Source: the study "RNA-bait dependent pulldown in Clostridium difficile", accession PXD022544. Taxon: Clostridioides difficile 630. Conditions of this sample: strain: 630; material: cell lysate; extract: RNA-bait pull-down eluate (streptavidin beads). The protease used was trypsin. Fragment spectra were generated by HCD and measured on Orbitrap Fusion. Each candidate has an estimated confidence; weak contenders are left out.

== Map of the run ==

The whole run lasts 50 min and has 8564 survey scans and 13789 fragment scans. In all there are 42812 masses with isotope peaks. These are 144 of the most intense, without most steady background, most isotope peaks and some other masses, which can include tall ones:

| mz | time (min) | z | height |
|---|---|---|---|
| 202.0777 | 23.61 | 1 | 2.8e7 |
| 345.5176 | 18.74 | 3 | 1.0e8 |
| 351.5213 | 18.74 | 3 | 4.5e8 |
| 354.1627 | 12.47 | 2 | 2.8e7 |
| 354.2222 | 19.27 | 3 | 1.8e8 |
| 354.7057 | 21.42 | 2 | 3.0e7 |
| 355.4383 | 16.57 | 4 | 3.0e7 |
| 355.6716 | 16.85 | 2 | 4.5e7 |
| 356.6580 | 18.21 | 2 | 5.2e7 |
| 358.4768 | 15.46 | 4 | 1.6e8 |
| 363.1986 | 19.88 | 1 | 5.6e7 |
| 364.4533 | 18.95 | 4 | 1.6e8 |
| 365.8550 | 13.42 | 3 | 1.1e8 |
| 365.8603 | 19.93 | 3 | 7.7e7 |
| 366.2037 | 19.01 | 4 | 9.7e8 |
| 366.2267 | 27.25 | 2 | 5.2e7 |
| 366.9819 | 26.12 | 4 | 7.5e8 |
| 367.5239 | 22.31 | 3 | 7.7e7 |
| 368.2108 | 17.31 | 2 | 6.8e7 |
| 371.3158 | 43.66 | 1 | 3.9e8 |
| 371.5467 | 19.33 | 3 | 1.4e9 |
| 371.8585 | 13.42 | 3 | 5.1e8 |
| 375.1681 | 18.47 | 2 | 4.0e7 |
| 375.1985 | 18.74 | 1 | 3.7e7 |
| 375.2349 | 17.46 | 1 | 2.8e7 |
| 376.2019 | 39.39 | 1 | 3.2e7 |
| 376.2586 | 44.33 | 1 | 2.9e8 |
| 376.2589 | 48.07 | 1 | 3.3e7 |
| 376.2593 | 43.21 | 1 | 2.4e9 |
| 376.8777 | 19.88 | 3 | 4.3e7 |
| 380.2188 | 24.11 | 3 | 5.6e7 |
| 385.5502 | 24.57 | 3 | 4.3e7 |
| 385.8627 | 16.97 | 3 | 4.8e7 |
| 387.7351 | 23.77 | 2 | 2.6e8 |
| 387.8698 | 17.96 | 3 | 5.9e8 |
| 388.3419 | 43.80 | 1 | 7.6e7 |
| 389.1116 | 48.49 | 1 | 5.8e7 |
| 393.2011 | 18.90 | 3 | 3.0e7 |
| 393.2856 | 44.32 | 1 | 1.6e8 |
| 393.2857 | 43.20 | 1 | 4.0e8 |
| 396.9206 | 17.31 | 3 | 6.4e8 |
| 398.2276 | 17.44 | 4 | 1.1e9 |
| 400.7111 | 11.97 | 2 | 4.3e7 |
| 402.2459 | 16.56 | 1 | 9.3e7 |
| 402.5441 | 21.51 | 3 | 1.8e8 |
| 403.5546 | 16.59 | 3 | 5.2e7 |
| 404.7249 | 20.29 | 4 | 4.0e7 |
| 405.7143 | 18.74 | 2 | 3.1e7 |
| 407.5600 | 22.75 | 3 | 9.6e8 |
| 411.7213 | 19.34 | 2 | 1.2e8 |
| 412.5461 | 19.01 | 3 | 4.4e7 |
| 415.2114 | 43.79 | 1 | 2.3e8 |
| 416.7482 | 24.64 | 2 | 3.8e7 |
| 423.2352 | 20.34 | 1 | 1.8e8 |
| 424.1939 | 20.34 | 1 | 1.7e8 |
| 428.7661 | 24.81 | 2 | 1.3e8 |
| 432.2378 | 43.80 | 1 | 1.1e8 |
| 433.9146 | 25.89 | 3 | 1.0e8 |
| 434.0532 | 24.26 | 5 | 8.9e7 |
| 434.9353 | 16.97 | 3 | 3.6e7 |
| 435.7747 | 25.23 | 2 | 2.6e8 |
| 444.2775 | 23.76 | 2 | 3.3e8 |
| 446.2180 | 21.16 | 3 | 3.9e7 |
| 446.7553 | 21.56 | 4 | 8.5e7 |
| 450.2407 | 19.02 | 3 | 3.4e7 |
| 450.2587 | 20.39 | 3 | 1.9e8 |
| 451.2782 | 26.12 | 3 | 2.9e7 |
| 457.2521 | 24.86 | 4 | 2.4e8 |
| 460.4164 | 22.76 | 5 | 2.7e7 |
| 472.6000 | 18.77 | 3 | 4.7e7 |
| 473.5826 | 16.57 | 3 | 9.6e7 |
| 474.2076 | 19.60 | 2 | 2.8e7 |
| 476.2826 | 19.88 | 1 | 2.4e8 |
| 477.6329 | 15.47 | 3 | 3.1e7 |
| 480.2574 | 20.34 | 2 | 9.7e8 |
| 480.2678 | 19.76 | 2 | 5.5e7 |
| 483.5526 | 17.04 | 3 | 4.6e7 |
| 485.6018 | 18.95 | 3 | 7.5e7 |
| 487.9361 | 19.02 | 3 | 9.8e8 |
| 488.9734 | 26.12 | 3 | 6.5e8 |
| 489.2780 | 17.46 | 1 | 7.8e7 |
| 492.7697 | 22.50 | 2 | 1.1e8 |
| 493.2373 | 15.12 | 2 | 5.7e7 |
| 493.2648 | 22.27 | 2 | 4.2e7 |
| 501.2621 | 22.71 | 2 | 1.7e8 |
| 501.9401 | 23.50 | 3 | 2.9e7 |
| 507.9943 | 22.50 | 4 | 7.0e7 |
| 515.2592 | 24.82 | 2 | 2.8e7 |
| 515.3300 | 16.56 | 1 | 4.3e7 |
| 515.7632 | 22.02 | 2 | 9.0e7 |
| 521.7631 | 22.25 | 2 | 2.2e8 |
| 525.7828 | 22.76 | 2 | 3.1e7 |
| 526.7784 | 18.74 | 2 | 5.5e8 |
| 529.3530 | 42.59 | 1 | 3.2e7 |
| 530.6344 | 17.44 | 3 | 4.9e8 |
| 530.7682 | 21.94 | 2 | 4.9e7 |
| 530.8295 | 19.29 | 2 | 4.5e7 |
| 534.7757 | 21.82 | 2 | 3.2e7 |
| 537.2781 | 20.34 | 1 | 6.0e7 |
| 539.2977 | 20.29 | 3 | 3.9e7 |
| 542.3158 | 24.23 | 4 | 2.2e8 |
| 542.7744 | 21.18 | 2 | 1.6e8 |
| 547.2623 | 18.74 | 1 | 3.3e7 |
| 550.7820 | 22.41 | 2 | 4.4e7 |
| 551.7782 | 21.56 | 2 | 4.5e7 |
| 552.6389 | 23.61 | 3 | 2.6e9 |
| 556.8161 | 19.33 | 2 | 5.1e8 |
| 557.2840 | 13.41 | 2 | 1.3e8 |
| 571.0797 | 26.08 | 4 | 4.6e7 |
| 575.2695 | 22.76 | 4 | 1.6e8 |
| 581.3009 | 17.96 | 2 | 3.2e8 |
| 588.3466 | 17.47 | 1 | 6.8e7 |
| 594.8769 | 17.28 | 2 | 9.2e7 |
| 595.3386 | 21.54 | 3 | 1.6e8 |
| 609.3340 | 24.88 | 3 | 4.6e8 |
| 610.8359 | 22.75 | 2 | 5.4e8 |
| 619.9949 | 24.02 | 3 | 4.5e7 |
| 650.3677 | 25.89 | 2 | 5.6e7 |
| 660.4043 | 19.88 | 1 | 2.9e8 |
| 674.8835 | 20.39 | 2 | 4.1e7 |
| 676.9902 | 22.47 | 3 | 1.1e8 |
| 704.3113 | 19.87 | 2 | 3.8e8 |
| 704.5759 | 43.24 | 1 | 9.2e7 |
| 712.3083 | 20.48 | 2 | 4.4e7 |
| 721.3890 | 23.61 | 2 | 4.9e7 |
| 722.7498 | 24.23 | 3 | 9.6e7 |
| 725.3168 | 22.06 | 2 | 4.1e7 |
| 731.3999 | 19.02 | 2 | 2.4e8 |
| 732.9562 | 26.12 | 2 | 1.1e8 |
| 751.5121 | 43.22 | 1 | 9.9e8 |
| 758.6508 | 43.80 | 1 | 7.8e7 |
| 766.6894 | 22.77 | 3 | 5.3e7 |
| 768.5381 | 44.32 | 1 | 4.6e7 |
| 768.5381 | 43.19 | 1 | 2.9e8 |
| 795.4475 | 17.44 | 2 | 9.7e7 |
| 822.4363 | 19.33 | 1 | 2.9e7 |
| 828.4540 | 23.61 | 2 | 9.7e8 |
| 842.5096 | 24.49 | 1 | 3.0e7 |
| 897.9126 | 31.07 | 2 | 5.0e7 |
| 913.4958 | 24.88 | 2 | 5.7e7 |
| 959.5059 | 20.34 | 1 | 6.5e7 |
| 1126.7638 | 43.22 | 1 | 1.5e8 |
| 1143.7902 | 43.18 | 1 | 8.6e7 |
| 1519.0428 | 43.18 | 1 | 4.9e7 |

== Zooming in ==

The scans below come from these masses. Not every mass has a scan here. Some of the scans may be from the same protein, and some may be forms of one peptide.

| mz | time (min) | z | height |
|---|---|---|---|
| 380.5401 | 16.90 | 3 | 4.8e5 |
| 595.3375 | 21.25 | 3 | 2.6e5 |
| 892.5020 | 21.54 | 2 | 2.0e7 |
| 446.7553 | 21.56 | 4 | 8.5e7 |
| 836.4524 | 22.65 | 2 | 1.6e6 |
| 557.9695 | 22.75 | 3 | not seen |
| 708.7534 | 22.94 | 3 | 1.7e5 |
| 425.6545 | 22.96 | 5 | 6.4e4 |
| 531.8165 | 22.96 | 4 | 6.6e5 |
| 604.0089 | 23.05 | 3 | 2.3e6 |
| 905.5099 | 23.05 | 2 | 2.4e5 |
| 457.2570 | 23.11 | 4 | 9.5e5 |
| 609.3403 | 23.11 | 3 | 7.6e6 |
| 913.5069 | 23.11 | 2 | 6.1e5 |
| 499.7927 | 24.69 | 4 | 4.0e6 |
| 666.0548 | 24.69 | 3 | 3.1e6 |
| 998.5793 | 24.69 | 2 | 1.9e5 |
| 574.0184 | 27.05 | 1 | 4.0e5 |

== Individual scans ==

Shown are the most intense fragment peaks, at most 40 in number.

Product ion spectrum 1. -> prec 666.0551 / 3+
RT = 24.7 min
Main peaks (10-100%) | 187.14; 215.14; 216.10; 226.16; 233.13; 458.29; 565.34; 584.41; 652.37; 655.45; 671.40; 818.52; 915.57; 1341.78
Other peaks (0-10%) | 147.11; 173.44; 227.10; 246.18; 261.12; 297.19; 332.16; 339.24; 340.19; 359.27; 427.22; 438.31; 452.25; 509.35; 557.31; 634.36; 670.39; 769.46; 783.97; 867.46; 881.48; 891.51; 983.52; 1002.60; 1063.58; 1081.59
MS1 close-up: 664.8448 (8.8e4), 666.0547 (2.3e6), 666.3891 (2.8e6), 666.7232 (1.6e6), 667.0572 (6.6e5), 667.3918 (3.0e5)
Annotated peaks: 187.14 (a2); 226.16 (int. PK); 584.41 (y5); 915.57 (y8); 652.37 (int. PKPELS); 1341.78 (y12); 215.14 (b2); 655.45 (y6); 458.29 (y8++); 818.52 (y7); 216.10 (int. SQ); 565.34 (int. PKPEL); 233.13 (int. PY-CO); 671.40 (y12++); 438.31 (int. PKIV); 1002.60 (y9); 783.97 (y14++); 339.24 (int. PKI); 261.12 (int. PY); 1081.59 (b10); 891.51 (y16++); 881.48 (b8); 427.22 (int. PELS); 227.10 (int. PE); 340.19 (int. PEL); 670.39 (int. PYAPKI); 359.27 (y3); 147.11 (y1); 246.18 (y2); 452.25 (int. PKPE); 332.16 (int. PYA); 1063.58 (b10-H2O); 297.19 (int. APK)
Best match: TISQPKPELSPYAPKIVK
Probability correct: 99%
Protein: Polyribonucleotide nucleotidyltransferase (pnp, Q18BI4)

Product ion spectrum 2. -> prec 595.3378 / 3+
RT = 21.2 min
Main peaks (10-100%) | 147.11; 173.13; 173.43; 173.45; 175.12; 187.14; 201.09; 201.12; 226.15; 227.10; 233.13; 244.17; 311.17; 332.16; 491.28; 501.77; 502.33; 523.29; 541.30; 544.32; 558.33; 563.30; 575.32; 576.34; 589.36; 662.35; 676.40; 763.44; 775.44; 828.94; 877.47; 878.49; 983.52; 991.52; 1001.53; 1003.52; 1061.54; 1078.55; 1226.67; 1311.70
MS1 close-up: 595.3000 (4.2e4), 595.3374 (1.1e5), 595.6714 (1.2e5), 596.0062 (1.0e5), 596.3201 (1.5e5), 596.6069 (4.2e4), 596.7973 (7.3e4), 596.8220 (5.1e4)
Annotated peaks: 244.17 (y2); 226.15 (y2-H2O); 1001.53 (y9); 575.32 (y5); 147.11 (y1); 541.30 (b5-NH3); 775.44 (y7); 1226.67 (y11); 558.33 (b5); 983.52 (y9-H2O); 662.35 (y6); 332.16 (int. PYA)
Best match: KTISQPKPELSPYAPK
Probability correct: 90%
Protein: Polyribonucleotide nucleotidyltransferase (pnp, Q18BI4)

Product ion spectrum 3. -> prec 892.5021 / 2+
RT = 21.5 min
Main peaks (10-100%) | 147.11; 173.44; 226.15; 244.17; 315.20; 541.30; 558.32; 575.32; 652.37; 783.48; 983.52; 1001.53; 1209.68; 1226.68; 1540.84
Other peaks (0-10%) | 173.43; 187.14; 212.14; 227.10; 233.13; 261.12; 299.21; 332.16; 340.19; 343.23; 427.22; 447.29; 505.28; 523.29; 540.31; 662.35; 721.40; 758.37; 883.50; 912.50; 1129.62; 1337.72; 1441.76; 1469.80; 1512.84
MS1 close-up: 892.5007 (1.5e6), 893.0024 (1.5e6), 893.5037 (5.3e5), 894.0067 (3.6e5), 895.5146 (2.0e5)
Same neutral mass as scan 2, in a different charge state and at about the same time. The peaks in common include that scan's b5, y1, y2, y5, y6, y9 and y11.
Annotated peaks: 244.17 (y2); 1226.68 (y11); 226.15 (y2-H2O); 1001.53 (y9); 983.52 (y9-H2O); 575.32 (y5); 1540.84 (b14); 315.20 (y3); 558.32 (b5); 147.11 (y1); 1209.68 (b11); 541.30 (b5-NH3); 652.37 (int. PKPELS); 783.48 (b7); 662.35 (y6); 540.31 (b5-H2O); 1441.76 (y13); 332.16 (int. PYA); 427.22 (int. PELS); 212.14 (b2-H2O); 1469.80 (b13); 343.23 (b3); 233.13 (int. PY-CO); 1512.84 (a14); 883.50 (precursor-H2O++); 261.12 (int. PY); 340.19 (int. PEL); 1129.62 (y10); 227.10 (int. PE)
Best match: KTISQPKPELSPYAPK
Probability correct: 99%
Protein: Polyribonucleotide nucleotidyltransferase (pnp, Q18BI4)

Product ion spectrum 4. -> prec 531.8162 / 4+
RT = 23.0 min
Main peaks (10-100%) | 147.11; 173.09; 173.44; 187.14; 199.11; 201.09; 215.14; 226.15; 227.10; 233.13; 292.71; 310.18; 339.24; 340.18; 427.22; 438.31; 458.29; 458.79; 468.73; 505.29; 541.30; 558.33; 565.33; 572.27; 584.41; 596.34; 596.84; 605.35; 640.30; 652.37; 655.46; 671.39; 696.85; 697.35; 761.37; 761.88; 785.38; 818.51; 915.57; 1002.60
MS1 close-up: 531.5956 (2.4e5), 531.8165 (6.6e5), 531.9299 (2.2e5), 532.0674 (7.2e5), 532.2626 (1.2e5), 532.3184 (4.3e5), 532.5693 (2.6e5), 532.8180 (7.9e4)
Against scan 1, this peptide measures about 128.09 Da heavier. Recurring here: that scan's y1, y5, y6, y7, y8, y8++, y9 and y12++.
Annotated peaks: 226.15 (int. PK); 584.41 (y5); 915.57 (y8); 655.46 (y6); 227.10 (int. PE); 147.11 (y1); 187.14 (int. TI-CO); 652.37 (int. PKPELS); 558.33 (b5); 596.34 (b11-H2O++); 818.51 (y7); 596.84 (b11-NH3++); 340.18 (int. PEL); 605.35 (b11++); 458.29 (y8++); 292.71 (y5++); 339.24 (int. PKI); 505.29 (b9++); 541.30 (b5-NH3); 438.31 (int. PKIV); 427.22 (int. PELS); 215.14 (int. TI); 199.11 (int. PE-CO); 1002.60 (y9); 671.39 (y12++); 565.33 (int. PKPEL)
Best match: KTISQPKPELSPYAPKIVK
Probability correct: 99%
Protein: Polyribonucleotide nucleotidyltransferase (pnp, Q18BI4)

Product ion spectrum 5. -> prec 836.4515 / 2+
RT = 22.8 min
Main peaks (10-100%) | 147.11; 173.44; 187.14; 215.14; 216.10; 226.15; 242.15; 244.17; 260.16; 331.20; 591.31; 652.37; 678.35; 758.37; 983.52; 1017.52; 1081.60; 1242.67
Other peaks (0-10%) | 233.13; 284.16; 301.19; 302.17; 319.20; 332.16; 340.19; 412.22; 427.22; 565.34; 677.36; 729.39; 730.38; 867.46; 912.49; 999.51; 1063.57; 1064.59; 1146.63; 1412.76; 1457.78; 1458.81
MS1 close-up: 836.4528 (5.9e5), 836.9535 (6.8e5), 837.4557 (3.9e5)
Compared with scan 1, the neutral mass is about 324.26 Da lighter. Recurring here: that scan's b2, b10 and y1. Shifted by that mass: scan 1's y5 to 260.16 (y2 here), y6 to 331.20 (y3 here), y8 to 591.31 (y5 here), y9 to 678.35 (y6 here), y12 to 1017.52 (y9 here).
Annotated peaks: 260.16 (y2); 187.14 (a2); 226.15 (int. PK); 215.14 (b2); 1017.52 (y9); 1242.67 (y11); 147.11 (y1); 591.31 (y5); 242.15 (y2-H2O); 652.37 (int. PKPELS); 1081.60 (b10); 678.35 (y6); 331.20 (y3); 216.10 (int. SQ); 332.16 (int. PYA); 302.17 (b3); 1063.57 (b10-H2O); 412.22 (b4-H2O); 1457.78 (y13); 565.34 (int. PKPEL); 427.22 (int. PELS); 1412.76 (b13); 729.39 (y13++); 340.19 (int. PEL); 677.36 (y12-NH3++); 284.16 (b3-H2O); 999.51 (y9-H2O)
Best match: TISQPKPELSPYAP(+15.99)K
Probability correct: 75%
Protein: Polyribonucleotide nucleotidyltransferase (pnp, Q18BI4), if the peptide is right

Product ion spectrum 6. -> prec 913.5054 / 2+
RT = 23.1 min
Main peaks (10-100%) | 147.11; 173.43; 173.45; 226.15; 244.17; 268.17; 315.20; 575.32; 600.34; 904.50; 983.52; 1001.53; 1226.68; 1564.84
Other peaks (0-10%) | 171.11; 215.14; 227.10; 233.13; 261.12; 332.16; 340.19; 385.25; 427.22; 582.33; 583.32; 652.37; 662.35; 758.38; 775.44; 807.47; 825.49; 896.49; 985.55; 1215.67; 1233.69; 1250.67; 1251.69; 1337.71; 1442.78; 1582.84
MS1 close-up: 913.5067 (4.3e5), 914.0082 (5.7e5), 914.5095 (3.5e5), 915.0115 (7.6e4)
Against scan 2, the neutral mass is about 42.00 Da heavier. The peaks in common include scan 2's y1, y2, y5, y6, y7, y9 and y11. Moved by the same mass: that scan's b5 to 600.34.
Annotated peaks: 244.17 (y2); 904.50 (precursor-H2O++); 1226.68 (y11); 1001.53 (y9); 226.15 (y2-H2O); 983.52 (y9-H2O); 575.32 (y5); 315.20 (y3); 1564.84 (b14-H2O); 147.11 (y1); 600.34 (b5); 662.35 (y6); 652.37 (int. PKPELS); 340.19 (int. PEL); 582.33 (b5-H2O); 775.44 (y7); 427.22 (int. PELS); 1233.69 (b11-H2O); 233.13 (int. PY-CO); 583.32 (b5-NH3); 171.11 (b1); 332.16 (int. PYA); 825.49 (b7); 261.12 (int. PY); 385.25 (b3); 1251.69 (b11); 1582.84 (b14); 215.14 (int. TI); 1337.71 (y12-NH3); 807.47 (b7-H2O); 227.10 (int. PE)
Best match: (+42.01)-KTISQPKPELSPYAPK
Probability correct: 90%
Protein: Polyribonucleotide nucleotidyltransferase (pnp, Q18BI4)

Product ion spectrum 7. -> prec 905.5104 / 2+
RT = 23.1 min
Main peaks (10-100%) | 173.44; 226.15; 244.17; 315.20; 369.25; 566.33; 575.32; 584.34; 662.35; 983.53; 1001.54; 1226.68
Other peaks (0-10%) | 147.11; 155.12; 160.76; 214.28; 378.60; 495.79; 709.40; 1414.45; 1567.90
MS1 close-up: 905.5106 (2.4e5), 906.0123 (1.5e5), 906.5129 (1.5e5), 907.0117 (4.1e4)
Against scan 2, this peptide measures about 26.01 Da heavier. The peaks in common include that scan's y1, y2, y5, y6, y9 and y11. Shifted by that mass: that scan's b5 to 584.34.
Annotated peaks: 244.17 (y2); 1226.68 (y11); 226.15 (y2-H2O); 1001.54 (y9); 983.53 (y9-H2O); 575.32 (y5); 584.34 (b5); 566.33 (b5-H2O); 315.20 (y3); 369.25 (b3); 662.35 (y6); 155.12 (b1); 147.11 (y1)
Best match: (+26.02)-KTISQPKPELSPYAPK
Probability correct: 90%
Protein: Polyribonucleotide nucleotidyltransferase (pnp, Q18BI4)

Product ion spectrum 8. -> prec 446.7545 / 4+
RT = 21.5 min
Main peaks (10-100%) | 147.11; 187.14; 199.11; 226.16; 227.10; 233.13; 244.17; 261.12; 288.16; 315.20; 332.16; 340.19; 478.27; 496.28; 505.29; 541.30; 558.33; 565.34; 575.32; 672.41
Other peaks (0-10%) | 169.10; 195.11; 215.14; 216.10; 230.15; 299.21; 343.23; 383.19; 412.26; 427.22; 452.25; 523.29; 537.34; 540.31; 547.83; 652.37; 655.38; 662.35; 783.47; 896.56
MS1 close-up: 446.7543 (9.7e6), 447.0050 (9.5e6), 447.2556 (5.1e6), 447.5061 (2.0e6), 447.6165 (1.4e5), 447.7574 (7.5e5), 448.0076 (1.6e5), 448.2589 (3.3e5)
Same neutral mass as scan 3, at another charge and at about the same time. Shared peaks include scan 3's b3, b5, b7, y1, y2, y3, y5 and y6.
Annotated peaks: 244.17 (y2); 575.32 (y5); 288.16 (y5++); 226.16 (y2-H2O); 315.20 (y3); 227.10 (int. PE); 478.27 (y4); 261.12 (int. PY); 233.13 (int. PY-CO); 332.16 (int. PYA); 505.29 (b9++); 558.33 (b5); 199.11 (int. PE-CO); 147.11 (y1); 565.34 (int. PKPEL); 340.19 (int. PEL); 496.28 (b9-H2O++); 541.30 (b5-NH3); 187.14 (int. TI-CO); 452.25 (y12+++); 540.31 (b5-H2O); 652.37 (int. PKPELS); 783.47 (b7); 343.23 (b3); 427.22 (int. PELS); 655.38 (b6); 216.10 (int. SQ); 662.35 (y6); 169.10 (int. AP); 230.15 (b2); 215.14 (int. TI)
Best match: KTISQPKPELSPYAPK
Probability correct: 99%
Protein: Polyribonucleotide nucleotidyltransferase (pnp, Q18BI4)

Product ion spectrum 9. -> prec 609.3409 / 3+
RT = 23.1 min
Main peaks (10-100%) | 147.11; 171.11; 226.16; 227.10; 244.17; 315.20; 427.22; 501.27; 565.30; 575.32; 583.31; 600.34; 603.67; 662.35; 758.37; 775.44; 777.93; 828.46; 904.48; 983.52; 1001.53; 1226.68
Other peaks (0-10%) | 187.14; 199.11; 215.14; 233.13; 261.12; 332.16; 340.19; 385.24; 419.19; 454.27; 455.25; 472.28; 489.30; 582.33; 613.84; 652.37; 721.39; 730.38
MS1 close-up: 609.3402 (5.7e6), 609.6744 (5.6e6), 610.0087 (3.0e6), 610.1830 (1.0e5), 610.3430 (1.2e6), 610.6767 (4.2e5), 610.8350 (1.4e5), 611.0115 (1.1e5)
Same neutral mass as scan 6, at another charge and at about the same time. Shared peaks include that scan's y1, y2, y3, y5, y6, y7, y9 and y11.
Annotated peaks: 226.16 (y2-H2O); 1001.53 (y9); 244.17 (y2); 575.32 (y5); 583.31 (b5-NH3); 171.11 (b1); 775.44 (y7); 227.10 (int. PE); 501.27 (y9++); 600.34 (b5); 662.35 (y6); 315.20 (y3); 828.46 (y15++); 983.52 (y9-H2O); 1226.68 (y11); 777.93 (y14++); 147.11 (y1); 427.22 (int. PELS); 603.67 (precursor-NH3+++); 904.48 (y8); 340.19 (int. PEL); 332.16 (int. PYA); 187.14 (int. TI-CO); 582.33 (b5-H2O); 261.12 (int. PY); 652.37 (int. PKPELS); 472.28 (b4); 721.39 (y13++); 385.24 (b3); 455.25 (b4-NH3); 199.11 (int. PE-CO); 233.13 (int. PY-CO); 454.27 (b4-H2O); 613.84 (y11++); 215.14 (int. TI); 419.19 (int. SPYA)
Best match: (+42.01)-KTISQPKPELSPYAPK
Probability correct: 90%
Protein: Polyribonucleotide nucleotidyltransferase (pnp, Q18BI4)

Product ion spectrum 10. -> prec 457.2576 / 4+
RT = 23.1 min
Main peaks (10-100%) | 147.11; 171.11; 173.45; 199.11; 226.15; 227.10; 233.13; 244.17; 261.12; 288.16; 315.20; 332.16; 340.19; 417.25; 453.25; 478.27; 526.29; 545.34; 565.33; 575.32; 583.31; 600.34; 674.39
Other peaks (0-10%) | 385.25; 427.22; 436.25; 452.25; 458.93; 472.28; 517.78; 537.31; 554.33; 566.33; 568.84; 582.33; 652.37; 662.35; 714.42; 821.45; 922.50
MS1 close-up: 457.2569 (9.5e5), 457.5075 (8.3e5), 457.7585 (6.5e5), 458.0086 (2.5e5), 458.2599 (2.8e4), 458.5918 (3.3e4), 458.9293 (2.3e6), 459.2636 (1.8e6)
Same neutral mass as scan 9, in a different charge state and at about the same time. The peaks in common include scan 9's b3, b4, b5, y1, y2, y3, y5 and y6.
Annotated peaks: 244.17 (y2); 575.32 (y5); 288.16 (y5++); 315.20 (y3); 226.15 (y2-H2O); 227.10 (int. PE); 478.27 (y4); 332.16 (int. PYA); 261.12 (int. PY); 233.13 (int. PY-CO); 171.11 (b1); 199.11 (int. PE-CO); 600.34 (b5); 583.31 (b5-NH3); 565.33 (int. PKPEL); 340.19 (int. PEL); 147.11 (y1); 526.29 (b9++); 582.33 (b5-H2O); 452.25 (y12+++); 427.22 (int. PELS); 385.25 (b3); 472.28 (b4); 517.78 (b9-NH3++); 662.35 (y6)
Best match: (+42.01)-KTISQPKPELSPYAPK
Probability correct: 90%
Protein: Polyribonucleotide nucleotidyltransferase (pnp, Q18BI4)

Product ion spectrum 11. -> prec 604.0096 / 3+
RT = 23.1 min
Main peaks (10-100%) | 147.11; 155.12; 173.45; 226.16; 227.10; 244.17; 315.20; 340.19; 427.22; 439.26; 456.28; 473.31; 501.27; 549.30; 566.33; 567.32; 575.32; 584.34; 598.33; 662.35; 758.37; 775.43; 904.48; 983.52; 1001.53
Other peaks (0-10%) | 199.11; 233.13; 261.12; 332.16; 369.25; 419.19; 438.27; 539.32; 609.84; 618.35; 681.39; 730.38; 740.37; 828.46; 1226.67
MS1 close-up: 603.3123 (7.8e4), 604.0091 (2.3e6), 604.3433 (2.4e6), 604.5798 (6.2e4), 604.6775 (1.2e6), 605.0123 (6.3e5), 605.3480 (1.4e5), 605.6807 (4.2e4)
The same neutral mass as scan 7, at another charge and at about the same time. Recurring here: that scan's b5, y1, y2, y3, y5, y6, y9 and y11.
Annotated peaks: 226.16 (y2-H2O); 1001.53 (y9); 244.17 (y2); 567.32 (b5-NH3); 584.34 (b5); 575.32 (y5); 155.12 (b1); 775.43 (y7); 227.10 (int. PE); 566.33 (b5-H2O); 501.27 (y9++); 662.35 (y6); 147.11 (y1); 427.22 (int. PELS); 315.20 (y3); 456.28 (b4); 598.33 (precursor-NH3+++); 983.52 (y9-H2O); 904.48 (y8); 439.26 (b4-NH3); 340.19 (int. PEL); 438.27 (b4-H2O); 332.16 (int. PYA); 618.35 (b11++); 1226.67 (y11); 369.25 (b3); 609.84 (b11-NH3++); 261.12 (int. PY); 199.11 (int. PE-CO); 419.19 (int. SPYA); 828.46 (y15++); 233.13 (int. PY-CO); 681.39 (b6)
Best match: (+26.02)-KTISQPKPELSPYAPK
Probability correct: 90%
Protein: Polyribonucleotide nucleotidyltransferase (pnp, Q18BI4)

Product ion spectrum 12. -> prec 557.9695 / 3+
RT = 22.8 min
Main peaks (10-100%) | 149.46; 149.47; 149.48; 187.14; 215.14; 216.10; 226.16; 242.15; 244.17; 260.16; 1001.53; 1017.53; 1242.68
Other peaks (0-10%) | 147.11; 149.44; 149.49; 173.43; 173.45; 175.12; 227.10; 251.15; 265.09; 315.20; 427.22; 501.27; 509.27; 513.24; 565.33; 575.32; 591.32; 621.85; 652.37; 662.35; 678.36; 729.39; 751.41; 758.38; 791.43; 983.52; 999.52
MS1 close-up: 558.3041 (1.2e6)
Annotated peaks: 187.14 (a2); 226.16 (y2-H2O); 1017.53 (y9); 244.17 (y2); 215.14 (b2); 216.10 (int. SQ); 1242.68 (y11); 147.11 (y1); 591.32 (y5); 729.39 (y13++); 315.20 (y3); 227.10 (int. PE); 999.52 (y9-H2O); 791.43 (y7); 509.27 (y9++)
Best match: TISQPKPELSP(+15.99)YAPK
Probability correct: 30%
Could also be: TISQP(+15.99)KPELSPYAPK 20%; TISQPKP(+15.99)ELSPYAPK 15%
Protein: Polyribonucleotide nucleotidyltransferase (pnp, Q18BI4), if the peptide is right

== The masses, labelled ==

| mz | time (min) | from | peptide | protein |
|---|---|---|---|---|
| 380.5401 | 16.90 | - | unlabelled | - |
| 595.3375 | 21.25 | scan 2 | KTISQPKPELSPYAPK | pnp |
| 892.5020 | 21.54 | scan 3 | KTISQPKPELSPYAPK | pnp |
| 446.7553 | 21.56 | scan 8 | KTISQPKPELSPYAPK | pnp |
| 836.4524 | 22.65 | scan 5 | TISQPKPELSPYAP(+15.99)K (uncertain) | pnp, if the peptide is right |
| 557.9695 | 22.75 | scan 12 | TISQPKPELSP(+15.99)YAPK (only a guess) | pnp, if the peptide is right |
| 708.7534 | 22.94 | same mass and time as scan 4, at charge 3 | KTISQPKPELSPYAPKIVK | pnp |
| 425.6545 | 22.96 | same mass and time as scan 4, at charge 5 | KTISQPKPELSPYAPKIVK | pnp |
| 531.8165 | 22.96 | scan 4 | KTISQPKPELSPYAPKIVK | pnp |
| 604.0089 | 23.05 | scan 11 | (+26.02)-KTISQPKPELSPYAPK | pnp |
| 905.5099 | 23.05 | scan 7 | (+26.02)-KTISQPKPELSPYAPK | pnp |
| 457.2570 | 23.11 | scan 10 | (+42.01)-KTISQPKPELSPYAPK | pnp |
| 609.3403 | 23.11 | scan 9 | (+42.01)-KTISQPKPELSPYAPK | pnp |
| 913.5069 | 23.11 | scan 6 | (+42.01)-KTISQPKPELSPYAPK | pnp |
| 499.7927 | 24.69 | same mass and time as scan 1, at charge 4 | TISQPKPELSPYAPKIVK | pnp |
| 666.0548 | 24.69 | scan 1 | TISQPKPELSPYAPKIVK | pnp |
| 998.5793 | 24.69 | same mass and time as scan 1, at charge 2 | TISQPKPELSPYAPKIVK | pnp |
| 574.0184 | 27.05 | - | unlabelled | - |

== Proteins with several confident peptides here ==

- Scans 1, 2, 3, 4, 6, 7, 8, 9, 10 and 11: 3 peptides of Polyribonucleotide nucleotidyltransferase (pnp, Q18BI4). These scans cover residues 541-559 of its 703 residues. Scans 5 and 12 may belong here too.